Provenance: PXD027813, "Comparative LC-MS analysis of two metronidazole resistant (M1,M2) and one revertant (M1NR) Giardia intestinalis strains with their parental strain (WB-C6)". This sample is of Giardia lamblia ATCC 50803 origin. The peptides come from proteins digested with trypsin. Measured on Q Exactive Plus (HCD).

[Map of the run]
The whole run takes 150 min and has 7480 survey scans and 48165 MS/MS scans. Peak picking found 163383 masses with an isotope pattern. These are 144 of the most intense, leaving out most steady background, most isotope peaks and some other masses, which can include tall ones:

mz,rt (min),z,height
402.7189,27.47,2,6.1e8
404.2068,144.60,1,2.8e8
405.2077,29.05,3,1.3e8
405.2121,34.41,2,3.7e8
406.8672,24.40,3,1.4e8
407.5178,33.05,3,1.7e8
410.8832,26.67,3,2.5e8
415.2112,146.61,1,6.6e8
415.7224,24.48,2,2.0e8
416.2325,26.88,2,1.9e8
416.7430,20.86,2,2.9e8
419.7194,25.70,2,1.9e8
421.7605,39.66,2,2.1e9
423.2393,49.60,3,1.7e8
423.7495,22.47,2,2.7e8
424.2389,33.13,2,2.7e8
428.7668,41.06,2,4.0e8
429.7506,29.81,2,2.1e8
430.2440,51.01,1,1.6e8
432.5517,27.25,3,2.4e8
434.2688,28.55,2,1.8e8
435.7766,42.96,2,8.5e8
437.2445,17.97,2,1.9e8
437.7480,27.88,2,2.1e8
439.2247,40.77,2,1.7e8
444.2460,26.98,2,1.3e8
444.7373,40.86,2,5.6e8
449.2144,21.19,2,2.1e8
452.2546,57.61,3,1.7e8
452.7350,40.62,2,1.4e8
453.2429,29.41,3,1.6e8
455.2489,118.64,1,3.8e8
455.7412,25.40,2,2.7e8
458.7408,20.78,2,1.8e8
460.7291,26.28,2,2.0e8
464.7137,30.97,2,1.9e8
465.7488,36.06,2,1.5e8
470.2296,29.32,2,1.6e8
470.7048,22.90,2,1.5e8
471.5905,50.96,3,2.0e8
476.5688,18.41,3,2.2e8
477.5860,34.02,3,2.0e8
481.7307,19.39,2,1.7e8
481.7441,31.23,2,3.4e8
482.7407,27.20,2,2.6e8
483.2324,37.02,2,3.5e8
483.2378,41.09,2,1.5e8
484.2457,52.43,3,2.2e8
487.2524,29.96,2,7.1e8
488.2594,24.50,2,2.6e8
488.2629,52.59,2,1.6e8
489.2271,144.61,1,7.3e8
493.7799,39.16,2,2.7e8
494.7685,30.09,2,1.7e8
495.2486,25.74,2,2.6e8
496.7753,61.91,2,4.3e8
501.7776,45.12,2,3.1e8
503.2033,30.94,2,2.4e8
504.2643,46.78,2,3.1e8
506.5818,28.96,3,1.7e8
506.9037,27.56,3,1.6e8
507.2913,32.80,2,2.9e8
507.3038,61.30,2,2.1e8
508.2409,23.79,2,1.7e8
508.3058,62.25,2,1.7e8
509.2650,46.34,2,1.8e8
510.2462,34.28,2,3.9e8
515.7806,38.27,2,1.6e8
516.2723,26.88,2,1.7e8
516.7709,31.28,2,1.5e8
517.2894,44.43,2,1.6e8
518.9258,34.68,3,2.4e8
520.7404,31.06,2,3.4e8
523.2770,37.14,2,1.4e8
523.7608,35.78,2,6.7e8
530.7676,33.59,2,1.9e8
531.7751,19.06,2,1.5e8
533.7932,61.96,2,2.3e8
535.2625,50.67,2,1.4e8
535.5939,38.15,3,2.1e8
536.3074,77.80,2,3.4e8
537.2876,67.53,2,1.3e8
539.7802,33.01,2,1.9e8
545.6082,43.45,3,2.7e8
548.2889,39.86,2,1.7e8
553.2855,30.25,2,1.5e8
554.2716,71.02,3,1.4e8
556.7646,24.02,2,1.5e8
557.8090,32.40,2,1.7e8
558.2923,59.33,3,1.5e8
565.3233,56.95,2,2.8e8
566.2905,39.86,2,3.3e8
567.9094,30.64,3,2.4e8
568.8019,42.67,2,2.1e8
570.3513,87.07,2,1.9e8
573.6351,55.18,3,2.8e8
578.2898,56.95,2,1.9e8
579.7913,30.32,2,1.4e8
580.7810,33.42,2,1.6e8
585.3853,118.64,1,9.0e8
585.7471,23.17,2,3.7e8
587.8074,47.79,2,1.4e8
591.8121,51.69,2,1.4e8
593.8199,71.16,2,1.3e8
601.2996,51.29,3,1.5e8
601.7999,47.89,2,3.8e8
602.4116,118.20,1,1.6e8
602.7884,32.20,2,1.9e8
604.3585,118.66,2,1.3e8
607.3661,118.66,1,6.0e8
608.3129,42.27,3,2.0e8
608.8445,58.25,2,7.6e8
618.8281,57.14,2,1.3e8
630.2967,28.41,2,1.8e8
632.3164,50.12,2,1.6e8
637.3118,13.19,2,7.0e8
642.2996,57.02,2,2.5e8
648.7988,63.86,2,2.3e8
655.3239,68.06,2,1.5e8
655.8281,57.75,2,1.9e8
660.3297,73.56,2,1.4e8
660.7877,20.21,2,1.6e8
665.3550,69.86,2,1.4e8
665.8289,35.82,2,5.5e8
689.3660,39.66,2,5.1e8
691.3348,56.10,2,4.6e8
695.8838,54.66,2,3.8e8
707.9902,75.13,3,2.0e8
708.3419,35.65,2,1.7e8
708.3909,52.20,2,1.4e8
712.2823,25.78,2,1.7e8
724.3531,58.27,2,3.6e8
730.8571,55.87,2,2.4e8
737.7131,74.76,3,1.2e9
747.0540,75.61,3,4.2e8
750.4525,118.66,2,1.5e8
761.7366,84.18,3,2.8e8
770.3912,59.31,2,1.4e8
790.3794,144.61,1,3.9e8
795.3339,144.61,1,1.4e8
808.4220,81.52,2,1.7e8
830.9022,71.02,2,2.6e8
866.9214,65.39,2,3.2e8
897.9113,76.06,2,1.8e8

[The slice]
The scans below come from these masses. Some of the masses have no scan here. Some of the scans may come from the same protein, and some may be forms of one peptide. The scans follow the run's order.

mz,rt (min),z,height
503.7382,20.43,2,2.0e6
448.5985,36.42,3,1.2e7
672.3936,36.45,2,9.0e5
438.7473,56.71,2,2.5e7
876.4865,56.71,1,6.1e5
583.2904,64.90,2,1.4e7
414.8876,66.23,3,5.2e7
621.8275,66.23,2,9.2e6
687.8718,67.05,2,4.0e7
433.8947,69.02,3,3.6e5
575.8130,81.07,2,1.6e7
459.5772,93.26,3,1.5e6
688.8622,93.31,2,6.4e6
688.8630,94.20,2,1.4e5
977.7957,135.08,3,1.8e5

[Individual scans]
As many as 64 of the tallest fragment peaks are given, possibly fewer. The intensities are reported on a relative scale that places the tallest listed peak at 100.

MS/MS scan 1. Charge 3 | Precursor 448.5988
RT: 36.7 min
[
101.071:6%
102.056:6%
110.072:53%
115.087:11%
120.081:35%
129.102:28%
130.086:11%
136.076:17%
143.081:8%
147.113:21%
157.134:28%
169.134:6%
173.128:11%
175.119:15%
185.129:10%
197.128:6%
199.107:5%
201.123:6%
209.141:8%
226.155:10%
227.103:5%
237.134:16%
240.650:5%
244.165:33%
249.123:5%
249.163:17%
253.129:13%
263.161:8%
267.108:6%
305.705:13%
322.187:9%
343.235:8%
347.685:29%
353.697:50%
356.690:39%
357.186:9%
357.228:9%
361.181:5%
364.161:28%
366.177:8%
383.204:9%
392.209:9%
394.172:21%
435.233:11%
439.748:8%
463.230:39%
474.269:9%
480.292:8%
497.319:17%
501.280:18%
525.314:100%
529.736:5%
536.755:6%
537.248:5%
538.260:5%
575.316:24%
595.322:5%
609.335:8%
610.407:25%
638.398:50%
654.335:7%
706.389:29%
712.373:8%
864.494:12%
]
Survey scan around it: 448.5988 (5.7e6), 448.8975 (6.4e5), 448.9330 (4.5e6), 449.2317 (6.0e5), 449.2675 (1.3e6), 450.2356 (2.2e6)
Peak identities: y1 = 147.11 | y2 = 244.17 | y3 = 343.24 | y4 = 480.29 | y4^2+ = 240.65 | y5 = 609.34 | y6 = 706.39 | y6^2+ = 353.70 | b2 = 201.12 | b3 = 357.23 | b5 = 525.31 | b5^2+ = 263.16 | b6 = 638.40 | b8 = 864.49 | b9^2+ = 501.28 | y1-H2O = 129.10 | y1-NH3 = 130.09 | y2-H2O = 226.16 | a2 = 173.13 | a5 = 497.32 | a6 = 610.41 | internal AL-CO = 157.13 | internal VP-CO = 169.13 | internal AL = 185.13 | internal VP = 197.13 | internal PE-CO = 199.11 | internal HV-CO = 209.14 | internal PE = 227.10 | internal HV = 237.13 | internal EH = 267.11 | internal PEH = 364.16 | internal EHV = 366.18 | internal PEHV = 463.23 | Imm-E = 102.06 | Imm-H = 110.07
First choice: SLRPALPEHVPK 99%
Source protein: pyruvate dehydrogenase (NADP(+)) (GL50803_00114609, E2RTZ1)

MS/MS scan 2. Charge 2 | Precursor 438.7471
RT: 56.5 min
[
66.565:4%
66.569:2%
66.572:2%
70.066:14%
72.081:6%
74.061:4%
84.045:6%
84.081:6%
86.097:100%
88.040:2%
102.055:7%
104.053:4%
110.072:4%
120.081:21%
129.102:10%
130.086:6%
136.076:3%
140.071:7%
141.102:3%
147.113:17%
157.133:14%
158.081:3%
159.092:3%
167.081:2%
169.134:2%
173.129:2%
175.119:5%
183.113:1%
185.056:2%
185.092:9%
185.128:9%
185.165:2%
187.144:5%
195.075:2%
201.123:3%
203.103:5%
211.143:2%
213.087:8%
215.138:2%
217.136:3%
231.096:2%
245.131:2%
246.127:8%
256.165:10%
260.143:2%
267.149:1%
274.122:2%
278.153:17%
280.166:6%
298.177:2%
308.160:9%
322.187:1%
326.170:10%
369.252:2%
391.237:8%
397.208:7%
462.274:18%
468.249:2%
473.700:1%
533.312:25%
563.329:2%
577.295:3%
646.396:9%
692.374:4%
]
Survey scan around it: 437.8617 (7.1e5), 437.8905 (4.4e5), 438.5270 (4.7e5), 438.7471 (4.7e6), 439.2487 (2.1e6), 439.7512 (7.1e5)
Peak identities: y1 = 147.11 | y2 = 278.15 | y3 = 391.24 | y4 = 462.27 | y5 = 533.31 | y6 = 646.40 | b2 = 231.10 | y1-H2O = 129.10 | y1-NH3 = 130.09 | y2-H2O = 260.14 | b2-H2O = 213.09 | b3-H2O = 326.17 | b4-H2O = 397.21 | b5-H2O = 468.25 | a1 = 102.06 | a2 = 203.10 | internal LA-CO = 157.13 | internal LA = 185.13 | internal TL-CO = 187.14 | internal TL = 215.14 | internal LM-CO = 217.14 | internal LM = 245.13 | internal LAA = 256.17 | internal LAAL = 369.25 | Imm-T = 74.06 | Imm-E-H2O = 84.05 | Imm-K-NH3 = 84.08 | Imm-L/I = 86.10 | Imm-M = 104.05
First choice: ETLAALMK 99%
Source protein: pyruvate dehydrogenase (NADP(+)) (GL50803_00114609, E2RTZ1)

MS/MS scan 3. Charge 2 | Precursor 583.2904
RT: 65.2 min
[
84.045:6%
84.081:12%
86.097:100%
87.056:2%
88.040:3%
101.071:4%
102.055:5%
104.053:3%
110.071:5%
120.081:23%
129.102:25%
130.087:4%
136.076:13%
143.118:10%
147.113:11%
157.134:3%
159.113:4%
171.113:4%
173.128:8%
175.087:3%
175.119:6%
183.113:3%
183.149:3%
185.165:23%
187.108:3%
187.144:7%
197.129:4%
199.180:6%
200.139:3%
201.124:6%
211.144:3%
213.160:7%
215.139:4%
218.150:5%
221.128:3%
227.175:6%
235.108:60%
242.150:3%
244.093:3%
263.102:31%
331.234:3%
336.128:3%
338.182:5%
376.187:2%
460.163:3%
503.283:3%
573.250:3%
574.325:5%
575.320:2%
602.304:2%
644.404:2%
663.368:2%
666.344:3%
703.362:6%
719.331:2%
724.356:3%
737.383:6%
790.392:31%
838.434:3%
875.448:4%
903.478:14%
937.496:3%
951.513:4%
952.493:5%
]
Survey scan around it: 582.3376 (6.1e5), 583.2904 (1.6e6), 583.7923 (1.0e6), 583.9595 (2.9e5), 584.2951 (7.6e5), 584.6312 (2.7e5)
Peak identities: y1 = 147.11 | y2 = 218.15 | y3 = 331.23 | y5 = 574.33 | y6 = 703.36 | y7 = 790.39 | y8 = 903.48 | b2 = 263.10 | b3 = 376.19 | y1-H2O = 129.10 | y1-NH3 = 130.09 | y2-H2O = 200.14 | y2-NH3 = 201.12 | a1 = 88.04 | a2 = 235.11 | internal QL = 242.15 | internal DQ = 244.09 | Imm-E-H2O = 84.05 | Imm-K-NH3 = 84.08 | Imm-L/I = 86.10 | Imm-Q = 101.07 | Imm-E = 102.06 | Imm-F = 120.08
First choice: DFLSEDQLAK 99%
Source protein: pyruvate dehydrogenase (NADP(+)) (GL50803_00114609, E2RTZ1)

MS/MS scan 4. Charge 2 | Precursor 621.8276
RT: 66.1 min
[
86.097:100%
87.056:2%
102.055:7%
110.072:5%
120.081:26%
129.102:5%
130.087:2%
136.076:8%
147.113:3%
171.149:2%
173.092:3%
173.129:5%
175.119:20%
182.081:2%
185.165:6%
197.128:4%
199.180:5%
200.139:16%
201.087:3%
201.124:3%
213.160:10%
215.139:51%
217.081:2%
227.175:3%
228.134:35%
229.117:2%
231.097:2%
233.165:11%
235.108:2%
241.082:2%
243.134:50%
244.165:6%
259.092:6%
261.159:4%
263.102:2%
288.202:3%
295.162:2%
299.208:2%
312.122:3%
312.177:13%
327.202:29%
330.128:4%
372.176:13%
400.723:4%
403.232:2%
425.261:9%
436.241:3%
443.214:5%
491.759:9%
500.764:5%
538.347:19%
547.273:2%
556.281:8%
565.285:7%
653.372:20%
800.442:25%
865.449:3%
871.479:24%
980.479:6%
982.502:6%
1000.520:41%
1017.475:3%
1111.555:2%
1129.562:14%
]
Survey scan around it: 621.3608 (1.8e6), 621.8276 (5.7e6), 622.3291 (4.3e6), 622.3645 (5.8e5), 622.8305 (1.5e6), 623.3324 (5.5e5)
Peak identities: y1 = 175.12 | y2 = 312.18 | y3 = 425.26 | y4 = 538.35 | y5 = 653.37 | y6 = 800.44 | y6^2+ = 400.72 | y7 = 871.48 | y7^2+ = 436.24 | y8 = 1000.52 | y8^2+ = 500.76 | y9 = 1129.56 | y9^2+ = 565.29 | b2 = 243.13 | b3 = 372.18 | b4 = 443.21 | y8-H2O = 982.50 | y8-H2O^2+ = 491.76 | y9-H2O = 1111.56 | y9-H2O^2+ = 556.28 | a2 = 215.14 | internal EA-CO = 173.09 | internal LL-CO = 199.18 | internal EA = 201.09 | internal DL-CO = 201.12 | internal LL = 227.18 | internal DL = 229.12 | internal EE-CO = 231.10 | internal FD-CO = 235.11 | internal EE-H2O = 241.08 | internal EE = 259.09 | internal FD = 263.10 | internal EEA = 330.13 | Imm-L/I = 86.10 | Imm-E = 102.06 | Imm-H = 110.07 | Imm-F = 120.08
First choice: IEEAFDLLHR 99%
Source protein: pyruvate dehydrogenase (NADP(+)) (GL50803_00114609, E2RTZ1)

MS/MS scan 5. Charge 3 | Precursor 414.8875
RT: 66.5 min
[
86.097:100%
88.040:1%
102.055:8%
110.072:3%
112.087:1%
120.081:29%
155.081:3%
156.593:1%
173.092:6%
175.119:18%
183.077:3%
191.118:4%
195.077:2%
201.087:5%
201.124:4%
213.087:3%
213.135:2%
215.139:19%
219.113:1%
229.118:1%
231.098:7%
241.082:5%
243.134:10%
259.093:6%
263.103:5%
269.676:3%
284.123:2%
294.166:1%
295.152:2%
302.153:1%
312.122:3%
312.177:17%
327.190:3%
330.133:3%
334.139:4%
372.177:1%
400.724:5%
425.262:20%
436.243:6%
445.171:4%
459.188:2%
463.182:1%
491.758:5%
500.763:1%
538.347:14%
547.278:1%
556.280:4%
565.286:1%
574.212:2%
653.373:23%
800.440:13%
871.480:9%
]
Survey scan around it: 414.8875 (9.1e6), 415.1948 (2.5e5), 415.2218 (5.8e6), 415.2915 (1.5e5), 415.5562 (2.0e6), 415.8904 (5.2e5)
The same neutral mass as scan 4, in a different charge state and at about the same time. Recurring here: scan 4's y4, y5, y6, y6^2+, y7, y7^2+, y8^2+ and y9^2+.
Peak identities: y1 = 175.12 | y2 = 312.18 | y2^2+ = 156.59 | y3 = 425.26 | y3^2+ = 213.14 | y4 = 538.35 | y4^2+ = 269.68 | y5 = 653.37 | y5^2+ = 327.19 | y6 = 800.44 | y6^2+ = 400.72 | y7 = 871.48 | y7^2+ = 436.24 | y8^2+ = 500.76 | y9^2+ = 565.29 | b2 = 243.13 | b3 = 372.18 | y2-H2O = 294.17 | y2-NH3 = 295.15 | y8-H2O^2+ = 491.76 | y9-H2O^2+ = 556.28 | a2 = 215.14 | internal EA-CO = 173.09 | internal EA-H2O = 183.08 | internal AF-CO = 191.12 | internal EA = 201.09 | internal DL-CO = 201.12 | internal AF = 219.11 | internal DL = 229.12 | internal EE-CO = 231.10 | internal EE-H2O = 241.08 | internal EE = 259.09 | internal FD = 263.10 | internal AFD = 334.14 | internal EAFD = 463.18 | Imm-L/I = 86.10 | Imm-D = 88.04 | Imm-E = 102.06 | Imm-H = 110.07 | Imm-R-NH3 = 112.09 | Imm-F = 120.08
First choice: IEEAFDLLHR 99%
Source protein: pyruvate dehydrogenase (NADP(+)) (GL50803_00114609, E2RTZ1)

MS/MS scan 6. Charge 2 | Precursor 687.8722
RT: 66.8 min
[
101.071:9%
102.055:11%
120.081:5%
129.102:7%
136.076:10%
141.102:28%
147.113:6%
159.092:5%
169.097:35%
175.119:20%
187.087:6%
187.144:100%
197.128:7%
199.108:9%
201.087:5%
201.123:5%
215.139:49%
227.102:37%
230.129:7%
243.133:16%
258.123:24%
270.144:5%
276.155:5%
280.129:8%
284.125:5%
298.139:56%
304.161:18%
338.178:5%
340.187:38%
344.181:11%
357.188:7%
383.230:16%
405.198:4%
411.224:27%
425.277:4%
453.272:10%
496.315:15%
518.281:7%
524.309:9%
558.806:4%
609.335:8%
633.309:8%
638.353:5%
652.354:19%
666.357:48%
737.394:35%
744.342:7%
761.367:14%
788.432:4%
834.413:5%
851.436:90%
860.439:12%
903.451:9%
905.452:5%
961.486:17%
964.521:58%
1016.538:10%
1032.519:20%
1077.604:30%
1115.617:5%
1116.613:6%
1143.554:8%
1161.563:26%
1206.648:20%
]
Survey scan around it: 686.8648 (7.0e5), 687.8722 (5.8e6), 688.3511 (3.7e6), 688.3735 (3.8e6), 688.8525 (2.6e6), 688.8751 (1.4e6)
Peak identities: y1 = 175.12 | y2 = 338.18 | y5 = 609.34 | y6 = 666.36 | y7 = 737.39 | y8 = 851.44 | y9 = 964.52 | y10 = 1077.60 | y11 = 1206.65 | y12^2+ = 652.35 | b2 = 169.10 | b3 = 298.14 | b4 = 411.22 | b5 = 524.31 | b6 = 638.35 | y8-NH3 = 834.41 | b3-H2O = 280.13 | a2 = 141.10 | a3 = 270.14 | a4 = 383.23 | a5 = 496.32 | internal PE-CO = 199.11 | internal PE = 227.10 | internal EL = 243.13 | internal PEL = 340.19 | internal PELL = 453.27 | Imm-E = 102.06 | Imm-Y = 136.08
First choice: APELLNAGGTLYR 99%
Source protein: pyruvate dehydrogenase (NADP(+)) (GL50803_00114609, E2RTZ1)
Further peaks fit a co-eluting peptide: TLEATVQDLEEK (2+, m/z 688.35): y1 = 147.11 | b2 = 215.14 | y2 = 276.16 | b3 = 344.18 | y3 = 405.20 | y4 = 518.28 | y5 = 633.31 | y6 = 761.37 | y7 = 860.44 | y8 = 961.49 | y9 = 1032.52 | y10 = 1161.56

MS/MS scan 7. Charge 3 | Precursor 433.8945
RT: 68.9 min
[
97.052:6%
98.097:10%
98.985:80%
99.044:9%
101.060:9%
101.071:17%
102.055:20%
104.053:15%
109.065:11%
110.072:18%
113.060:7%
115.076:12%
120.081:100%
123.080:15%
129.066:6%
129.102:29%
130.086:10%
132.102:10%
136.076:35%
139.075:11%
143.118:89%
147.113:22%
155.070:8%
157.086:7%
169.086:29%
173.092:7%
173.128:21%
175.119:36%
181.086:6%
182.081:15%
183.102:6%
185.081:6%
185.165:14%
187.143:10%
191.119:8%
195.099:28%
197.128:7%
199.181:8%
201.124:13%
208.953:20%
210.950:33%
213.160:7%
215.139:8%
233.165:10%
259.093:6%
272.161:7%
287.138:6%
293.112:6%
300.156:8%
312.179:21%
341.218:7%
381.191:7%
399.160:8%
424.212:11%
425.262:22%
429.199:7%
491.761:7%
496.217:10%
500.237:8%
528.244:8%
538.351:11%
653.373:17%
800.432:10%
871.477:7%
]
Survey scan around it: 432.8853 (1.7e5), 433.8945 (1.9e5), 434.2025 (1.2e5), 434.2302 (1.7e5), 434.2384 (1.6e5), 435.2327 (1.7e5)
Relative to scan 5, this peptide measures about 57.02 Da heavier. Shared peaks include scan 5's y1, y2, y3, y4, y5 and y7. Moved by the same mass: that scan's b2 to 300.16, b3 to 429.20.
Peak identities: y1 = 175.12 | y2 = 312.18 | y3 = 425.26 | y4 = 538.35 | y5 = 653.37 | y7 = 871.48 | b2 = 300.16 | b3 = 429.20 | b4 = 500.24 | y8-H2O^2+ = 491.76 | a1 = 143.12 | a2 = 272.16 | Imm-E = 102.06 | Imm-H = 110.07 | Imm-F = 120.08
First choice: [Carbamidomethyl]-IEEAFDLLHR 55% or IE[Carbamidomethyl]EAFDLLHR 20%
Positional isomers that this scan does not fully resolve.
Source protein: pyruvate dehydrogenase (NADP(+)) (GL50803_00114609, E2RTZ1), if the peptide is right

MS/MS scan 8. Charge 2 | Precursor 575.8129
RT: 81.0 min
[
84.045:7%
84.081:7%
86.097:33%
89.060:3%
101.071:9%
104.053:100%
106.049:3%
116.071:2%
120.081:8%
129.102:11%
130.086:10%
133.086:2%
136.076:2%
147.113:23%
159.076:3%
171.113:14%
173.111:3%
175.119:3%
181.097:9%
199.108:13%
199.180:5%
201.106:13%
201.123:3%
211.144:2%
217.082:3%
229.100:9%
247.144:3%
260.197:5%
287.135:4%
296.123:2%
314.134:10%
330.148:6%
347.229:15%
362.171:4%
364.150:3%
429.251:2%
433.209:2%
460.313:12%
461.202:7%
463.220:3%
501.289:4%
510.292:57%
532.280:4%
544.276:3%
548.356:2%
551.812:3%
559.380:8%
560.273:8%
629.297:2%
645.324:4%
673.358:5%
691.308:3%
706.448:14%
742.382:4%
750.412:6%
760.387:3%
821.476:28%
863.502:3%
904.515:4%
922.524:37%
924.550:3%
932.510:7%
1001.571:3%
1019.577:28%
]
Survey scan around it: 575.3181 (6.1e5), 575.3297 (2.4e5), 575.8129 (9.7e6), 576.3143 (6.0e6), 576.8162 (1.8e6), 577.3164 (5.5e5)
Peak identities: y1 = 147.11 | y2 = 260.20 | y3 = 347.23 | y4 = 460.31 | y5 = 559.38 | y6 = 706.45 | y7 = 821.48 | y8 = 922.52 | y9 = 1019.58 | y9^2+ = 510.29 | b2 = 229.10 | b3 = 330.15 | b6 = 691.31 | y1-H2O = 129.10 | y1-NH3 = 130.09 | y8-H2O = 904.52 | y9-H2O = 1001.57 | y9-H2O^2+ = 501.29 | a2 = 201.11 | internal PT-CO = 171.11 | internal PT-H2O = 181.10 | internal PT = 199.11 | internal LS = 201.12 | internal TD = 217.08 | internal FV = 247.14 | internal PTD-H2O = 296.12 | internal PTD = 314.13 | internal DFV = 362.17 | internal TDF = 364.15 | internal PTDF = 461.20 | internal TDFV = 463.22 | internal PTDFV = 560.27 | internal PTDFVL = 673.36 | Imm-K-NH3 = 84.08 | Imm-L/I = 86.10 | Imm-M = 104.05 | Imm-F = 120.08
First choice: MPTDFVLSIK 99%
Source protein: pyruvate dehydrogenase (NADP(+)) (GL50803_00114609, E2RTZ1)
Further peaks fit a co-eluting peptide: TGQLSDILFR (2+, m/z 575.32): b2 = 159.08 | y1 = 175.12 | b3 = 287.14 | y4 = 548.36 | y6 = 750.41 | y7 = 863.50

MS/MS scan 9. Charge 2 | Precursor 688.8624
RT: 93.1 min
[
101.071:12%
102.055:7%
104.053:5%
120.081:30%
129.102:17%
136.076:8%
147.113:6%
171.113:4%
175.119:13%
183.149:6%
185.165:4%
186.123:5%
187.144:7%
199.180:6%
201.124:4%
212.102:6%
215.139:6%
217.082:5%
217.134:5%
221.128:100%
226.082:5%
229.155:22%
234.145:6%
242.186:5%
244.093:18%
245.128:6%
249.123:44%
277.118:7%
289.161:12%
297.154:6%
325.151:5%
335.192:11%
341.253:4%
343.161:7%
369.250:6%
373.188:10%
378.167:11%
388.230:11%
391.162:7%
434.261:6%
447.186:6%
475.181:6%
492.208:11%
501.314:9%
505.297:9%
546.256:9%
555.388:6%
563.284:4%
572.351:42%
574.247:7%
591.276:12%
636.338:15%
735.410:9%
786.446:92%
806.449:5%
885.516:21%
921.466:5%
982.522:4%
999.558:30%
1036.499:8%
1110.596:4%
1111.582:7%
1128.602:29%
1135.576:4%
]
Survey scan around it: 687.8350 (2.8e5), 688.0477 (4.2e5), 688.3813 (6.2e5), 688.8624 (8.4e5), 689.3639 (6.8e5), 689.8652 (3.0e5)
Peak identities: y1 = 175.12 | y2 = 289.16 | y3 = 388.23 | y4 = 501.31 | y5 = 572.35 | y7 = 786.45 | y8 = 885.52 | y9 = 999.56 | y10 = 1128.60 | b2 = 249.12 | b3 = 378.17 | b4 = 492.21 | b5 = 591.28 | y9-NH3 = 982.52 | y10-H2O = 1110.60 | y10-NH3 = 1111.58 | b4-NH3 = 475.18 | b5-NH3 = 574.25 | a2 = 221.13 | a5 = 563.28 | internal EN-H2O = 226.08 | internal EN = 244.09 | internal FE = 277.12 | internal ENV-H2O = 325.15 | internal ENV = 343.16 | internal FEN = 391.16 | Imm-E = 102.06 | Imm-F = 120.08
First choice: TFENVVDALVNR 99%
Source protein: pyruvate dehydrogenase (NADP(+)) (GL50803_00114609, E2RTZ1)

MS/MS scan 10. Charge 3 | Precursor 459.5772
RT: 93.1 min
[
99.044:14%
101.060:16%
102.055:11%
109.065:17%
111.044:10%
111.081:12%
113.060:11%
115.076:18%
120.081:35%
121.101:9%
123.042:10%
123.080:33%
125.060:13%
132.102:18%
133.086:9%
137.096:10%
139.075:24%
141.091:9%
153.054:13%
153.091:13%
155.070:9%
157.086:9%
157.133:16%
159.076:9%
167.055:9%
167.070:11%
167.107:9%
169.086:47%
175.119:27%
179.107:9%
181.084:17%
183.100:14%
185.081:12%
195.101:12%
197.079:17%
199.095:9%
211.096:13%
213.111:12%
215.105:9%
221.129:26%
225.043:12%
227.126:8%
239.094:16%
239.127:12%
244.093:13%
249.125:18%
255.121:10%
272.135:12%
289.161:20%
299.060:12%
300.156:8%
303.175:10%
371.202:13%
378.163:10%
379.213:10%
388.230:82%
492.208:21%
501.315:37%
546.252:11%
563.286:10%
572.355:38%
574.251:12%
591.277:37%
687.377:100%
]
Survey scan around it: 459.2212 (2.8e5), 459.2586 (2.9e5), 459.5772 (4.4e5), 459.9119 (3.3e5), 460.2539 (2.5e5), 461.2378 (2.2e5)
The same neutral mass as scan 9, at another charge and at about the same time. Recurring here: that scan's b3, b4, b5, y1, y2, y3, y4 and y5.
Peak identities: y1 = 175.12 | y2 = 289.16 | y3 = 388.23 | y4 = 501.32 | y5 = 572.36 | y6 = 687.38 | b2 = 249.13 | b3 = 378.16 | b4 = 492.21 | b5 = 591.28 | y2-NH3 = 272.14 | y3-NH3 = 371.20 | b5-NH3 = 574.25 | a2 = 221.13 | a5 = 563.29 | internal EN = 244.09 | internal DAL = 300.16 | Imm-E = 102.06 | Imm-F = 120.08
First choice: TFENVVDALVNR 99%
Source protein: pyruvate dehydrogenase (NADP(+)) (GL50803_00114609, E2RTZ1)

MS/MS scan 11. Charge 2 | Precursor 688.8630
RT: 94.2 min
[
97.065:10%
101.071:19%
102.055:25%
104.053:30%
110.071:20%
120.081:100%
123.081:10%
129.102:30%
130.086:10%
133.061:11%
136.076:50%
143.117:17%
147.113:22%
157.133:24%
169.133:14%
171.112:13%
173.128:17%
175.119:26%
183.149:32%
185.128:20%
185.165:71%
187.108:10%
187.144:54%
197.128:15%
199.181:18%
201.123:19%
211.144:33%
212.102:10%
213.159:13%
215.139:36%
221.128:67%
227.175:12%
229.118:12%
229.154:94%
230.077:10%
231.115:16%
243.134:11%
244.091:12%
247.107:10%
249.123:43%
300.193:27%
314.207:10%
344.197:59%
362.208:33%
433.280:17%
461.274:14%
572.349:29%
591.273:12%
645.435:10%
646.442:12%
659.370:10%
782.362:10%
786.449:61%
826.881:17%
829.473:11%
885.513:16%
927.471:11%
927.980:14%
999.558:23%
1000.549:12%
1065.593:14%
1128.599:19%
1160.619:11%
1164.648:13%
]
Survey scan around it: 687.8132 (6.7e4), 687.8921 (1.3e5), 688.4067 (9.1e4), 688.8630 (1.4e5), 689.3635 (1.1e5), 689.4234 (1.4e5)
The same precursor as scan 9. The peaks in common include scan 9's b2, b5, y1, y5, y7, y8, y9 and y10.
Peak identities: y1 = 175.12 | y5 = 572.35 | y6^2+ = 344.20 | y7 = 786.45 | y8 = 885.51 | y9 = 999.56 | y10 = 1128.60 | b2 = 249.12 | b5 = 591.27 | b2-H2O = 231.12 | a2 = 221.13 | Imm-E = 102.06 | Imm-F = 120.08
First choice: TFENVVDALVNR 99%
Source protein: pyruvate dehydrogenase (NADP(+)) (GL50803_00114609, E2RTZ1)

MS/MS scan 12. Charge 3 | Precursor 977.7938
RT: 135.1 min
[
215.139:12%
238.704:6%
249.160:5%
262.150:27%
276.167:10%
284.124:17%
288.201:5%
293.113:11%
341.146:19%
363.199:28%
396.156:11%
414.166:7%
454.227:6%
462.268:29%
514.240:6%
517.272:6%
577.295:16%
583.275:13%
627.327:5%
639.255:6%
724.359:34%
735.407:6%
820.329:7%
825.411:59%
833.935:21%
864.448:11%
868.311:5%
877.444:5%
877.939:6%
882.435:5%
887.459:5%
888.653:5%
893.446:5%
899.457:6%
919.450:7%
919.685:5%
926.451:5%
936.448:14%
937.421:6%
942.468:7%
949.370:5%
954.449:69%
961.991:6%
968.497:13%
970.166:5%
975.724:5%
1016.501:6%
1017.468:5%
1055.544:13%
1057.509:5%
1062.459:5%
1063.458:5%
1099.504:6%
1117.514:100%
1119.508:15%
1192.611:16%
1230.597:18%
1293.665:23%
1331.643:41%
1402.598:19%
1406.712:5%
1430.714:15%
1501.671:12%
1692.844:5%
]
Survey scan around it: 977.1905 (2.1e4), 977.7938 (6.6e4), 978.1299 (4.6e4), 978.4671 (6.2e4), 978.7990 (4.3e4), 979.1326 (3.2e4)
Peak identities: y2 = 276.17 | y3 = 363.20 | y4 = 462.27 | y5 = 577.30 | y6 = 724.36 | y7 = 825.41 | y8 = 954.45 | y9 = 1117.51 | y10 = 1230.60 | y11 = 1331.64 | y12 = 1430.71 | b3 = 414.17 | b6 = 820.33 | b7 = 949.37 | b8 = 1062.46 | b12 = 1402.60 | b13 = 1501.67 | y8-H2O = 936.45 | y8-NH3 = 937.42 | y9-H2O = 1099.50 | y17-H2O^2+ = 926.45 | b3-H2O = 396.16 | internal TL = 215.14 | internal PAD = 284.12 | internal YE = 293.11 | internal GPAD = 341.15 | b8 iso1 = 1063.46
First choice: YSYYGWELGPADVVTLYETFDVSTR 99%
Source protein: pyruvate dehydrogenase (NADP(+)) (GL50803_00114609, E2RTZ1)

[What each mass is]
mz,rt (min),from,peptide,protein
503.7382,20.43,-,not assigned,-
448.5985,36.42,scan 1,SLRPALPEHVPK,pyruvate dehydrogenase (NADP(+)) (E2RTZ1)
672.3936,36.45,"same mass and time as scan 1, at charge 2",SLRPALPEHVPK,pyruvate dehydrogenase (NADP(+)) (E2RTZ1)
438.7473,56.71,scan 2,ETLAALMK,pyruvate dehydrogenase (NADP(+)) (E2RTZ1)
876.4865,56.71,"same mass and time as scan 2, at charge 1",ETLAALMK,pyruvate dehydrogenase (NADP(+)) (E2RTZ1)
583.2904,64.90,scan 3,DFLSEDQLAK,pyruvate dehydrogenase (NADP(+)) (E2RTZ1)
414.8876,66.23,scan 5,IEEAFDLLHR,pyruvate dehydrogenase (NADP(+)) (E2RTZ1)
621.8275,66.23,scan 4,IEEAFDLLHR,pyruvate dehydrogenase (NADP(+)) (E2RTZ1)
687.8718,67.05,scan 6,APELLNAGGTLYR,pyruvate dehydrogenase (NADP(+)) (E2RTZ1)
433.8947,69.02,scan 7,[Carbamidomethyl]-IEEAFDLLHR (uncertain),"pyruvate dehydrogenase (NADP(+)) (E2RTZ1), if the peptide is right"
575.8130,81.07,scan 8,MPTDFVLSIK,pyruvate dehydrogenase (NADP(+)) (E2RTZ1)
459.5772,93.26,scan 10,TFENVVDALVNR,pyruvate dehydrogenase (NADP(+)) (E2RTZ1)
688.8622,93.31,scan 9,TFENVVDALVNR,pyruvate dehydrogenase (NADP(+)) (E2RTZ1)
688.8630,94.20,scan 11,TFENVVDALVNR,pyruvate dehydrogenase (NADP(+)) (E2RTZ1)
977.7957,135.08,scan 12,YSYYGWELGPADVVTLYETFDVSTR,pyruvate dehydrogenase (NADP(+)) (E2RTZ1)

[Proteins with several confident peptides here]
- Scans 1, 2, 3, 4, 5, 6, 8, 9, 10, 11 and 12: 8 peptides of pyruvate dehydrogenase (NADP(+)) (GL50803_00114609, E2RTZ1). These scans cover residues 199-208, 250-259, 289-300, 338-358, 377-401, 406-415 and 422-433 of its 1253 residues. Scan 7 may belong here too.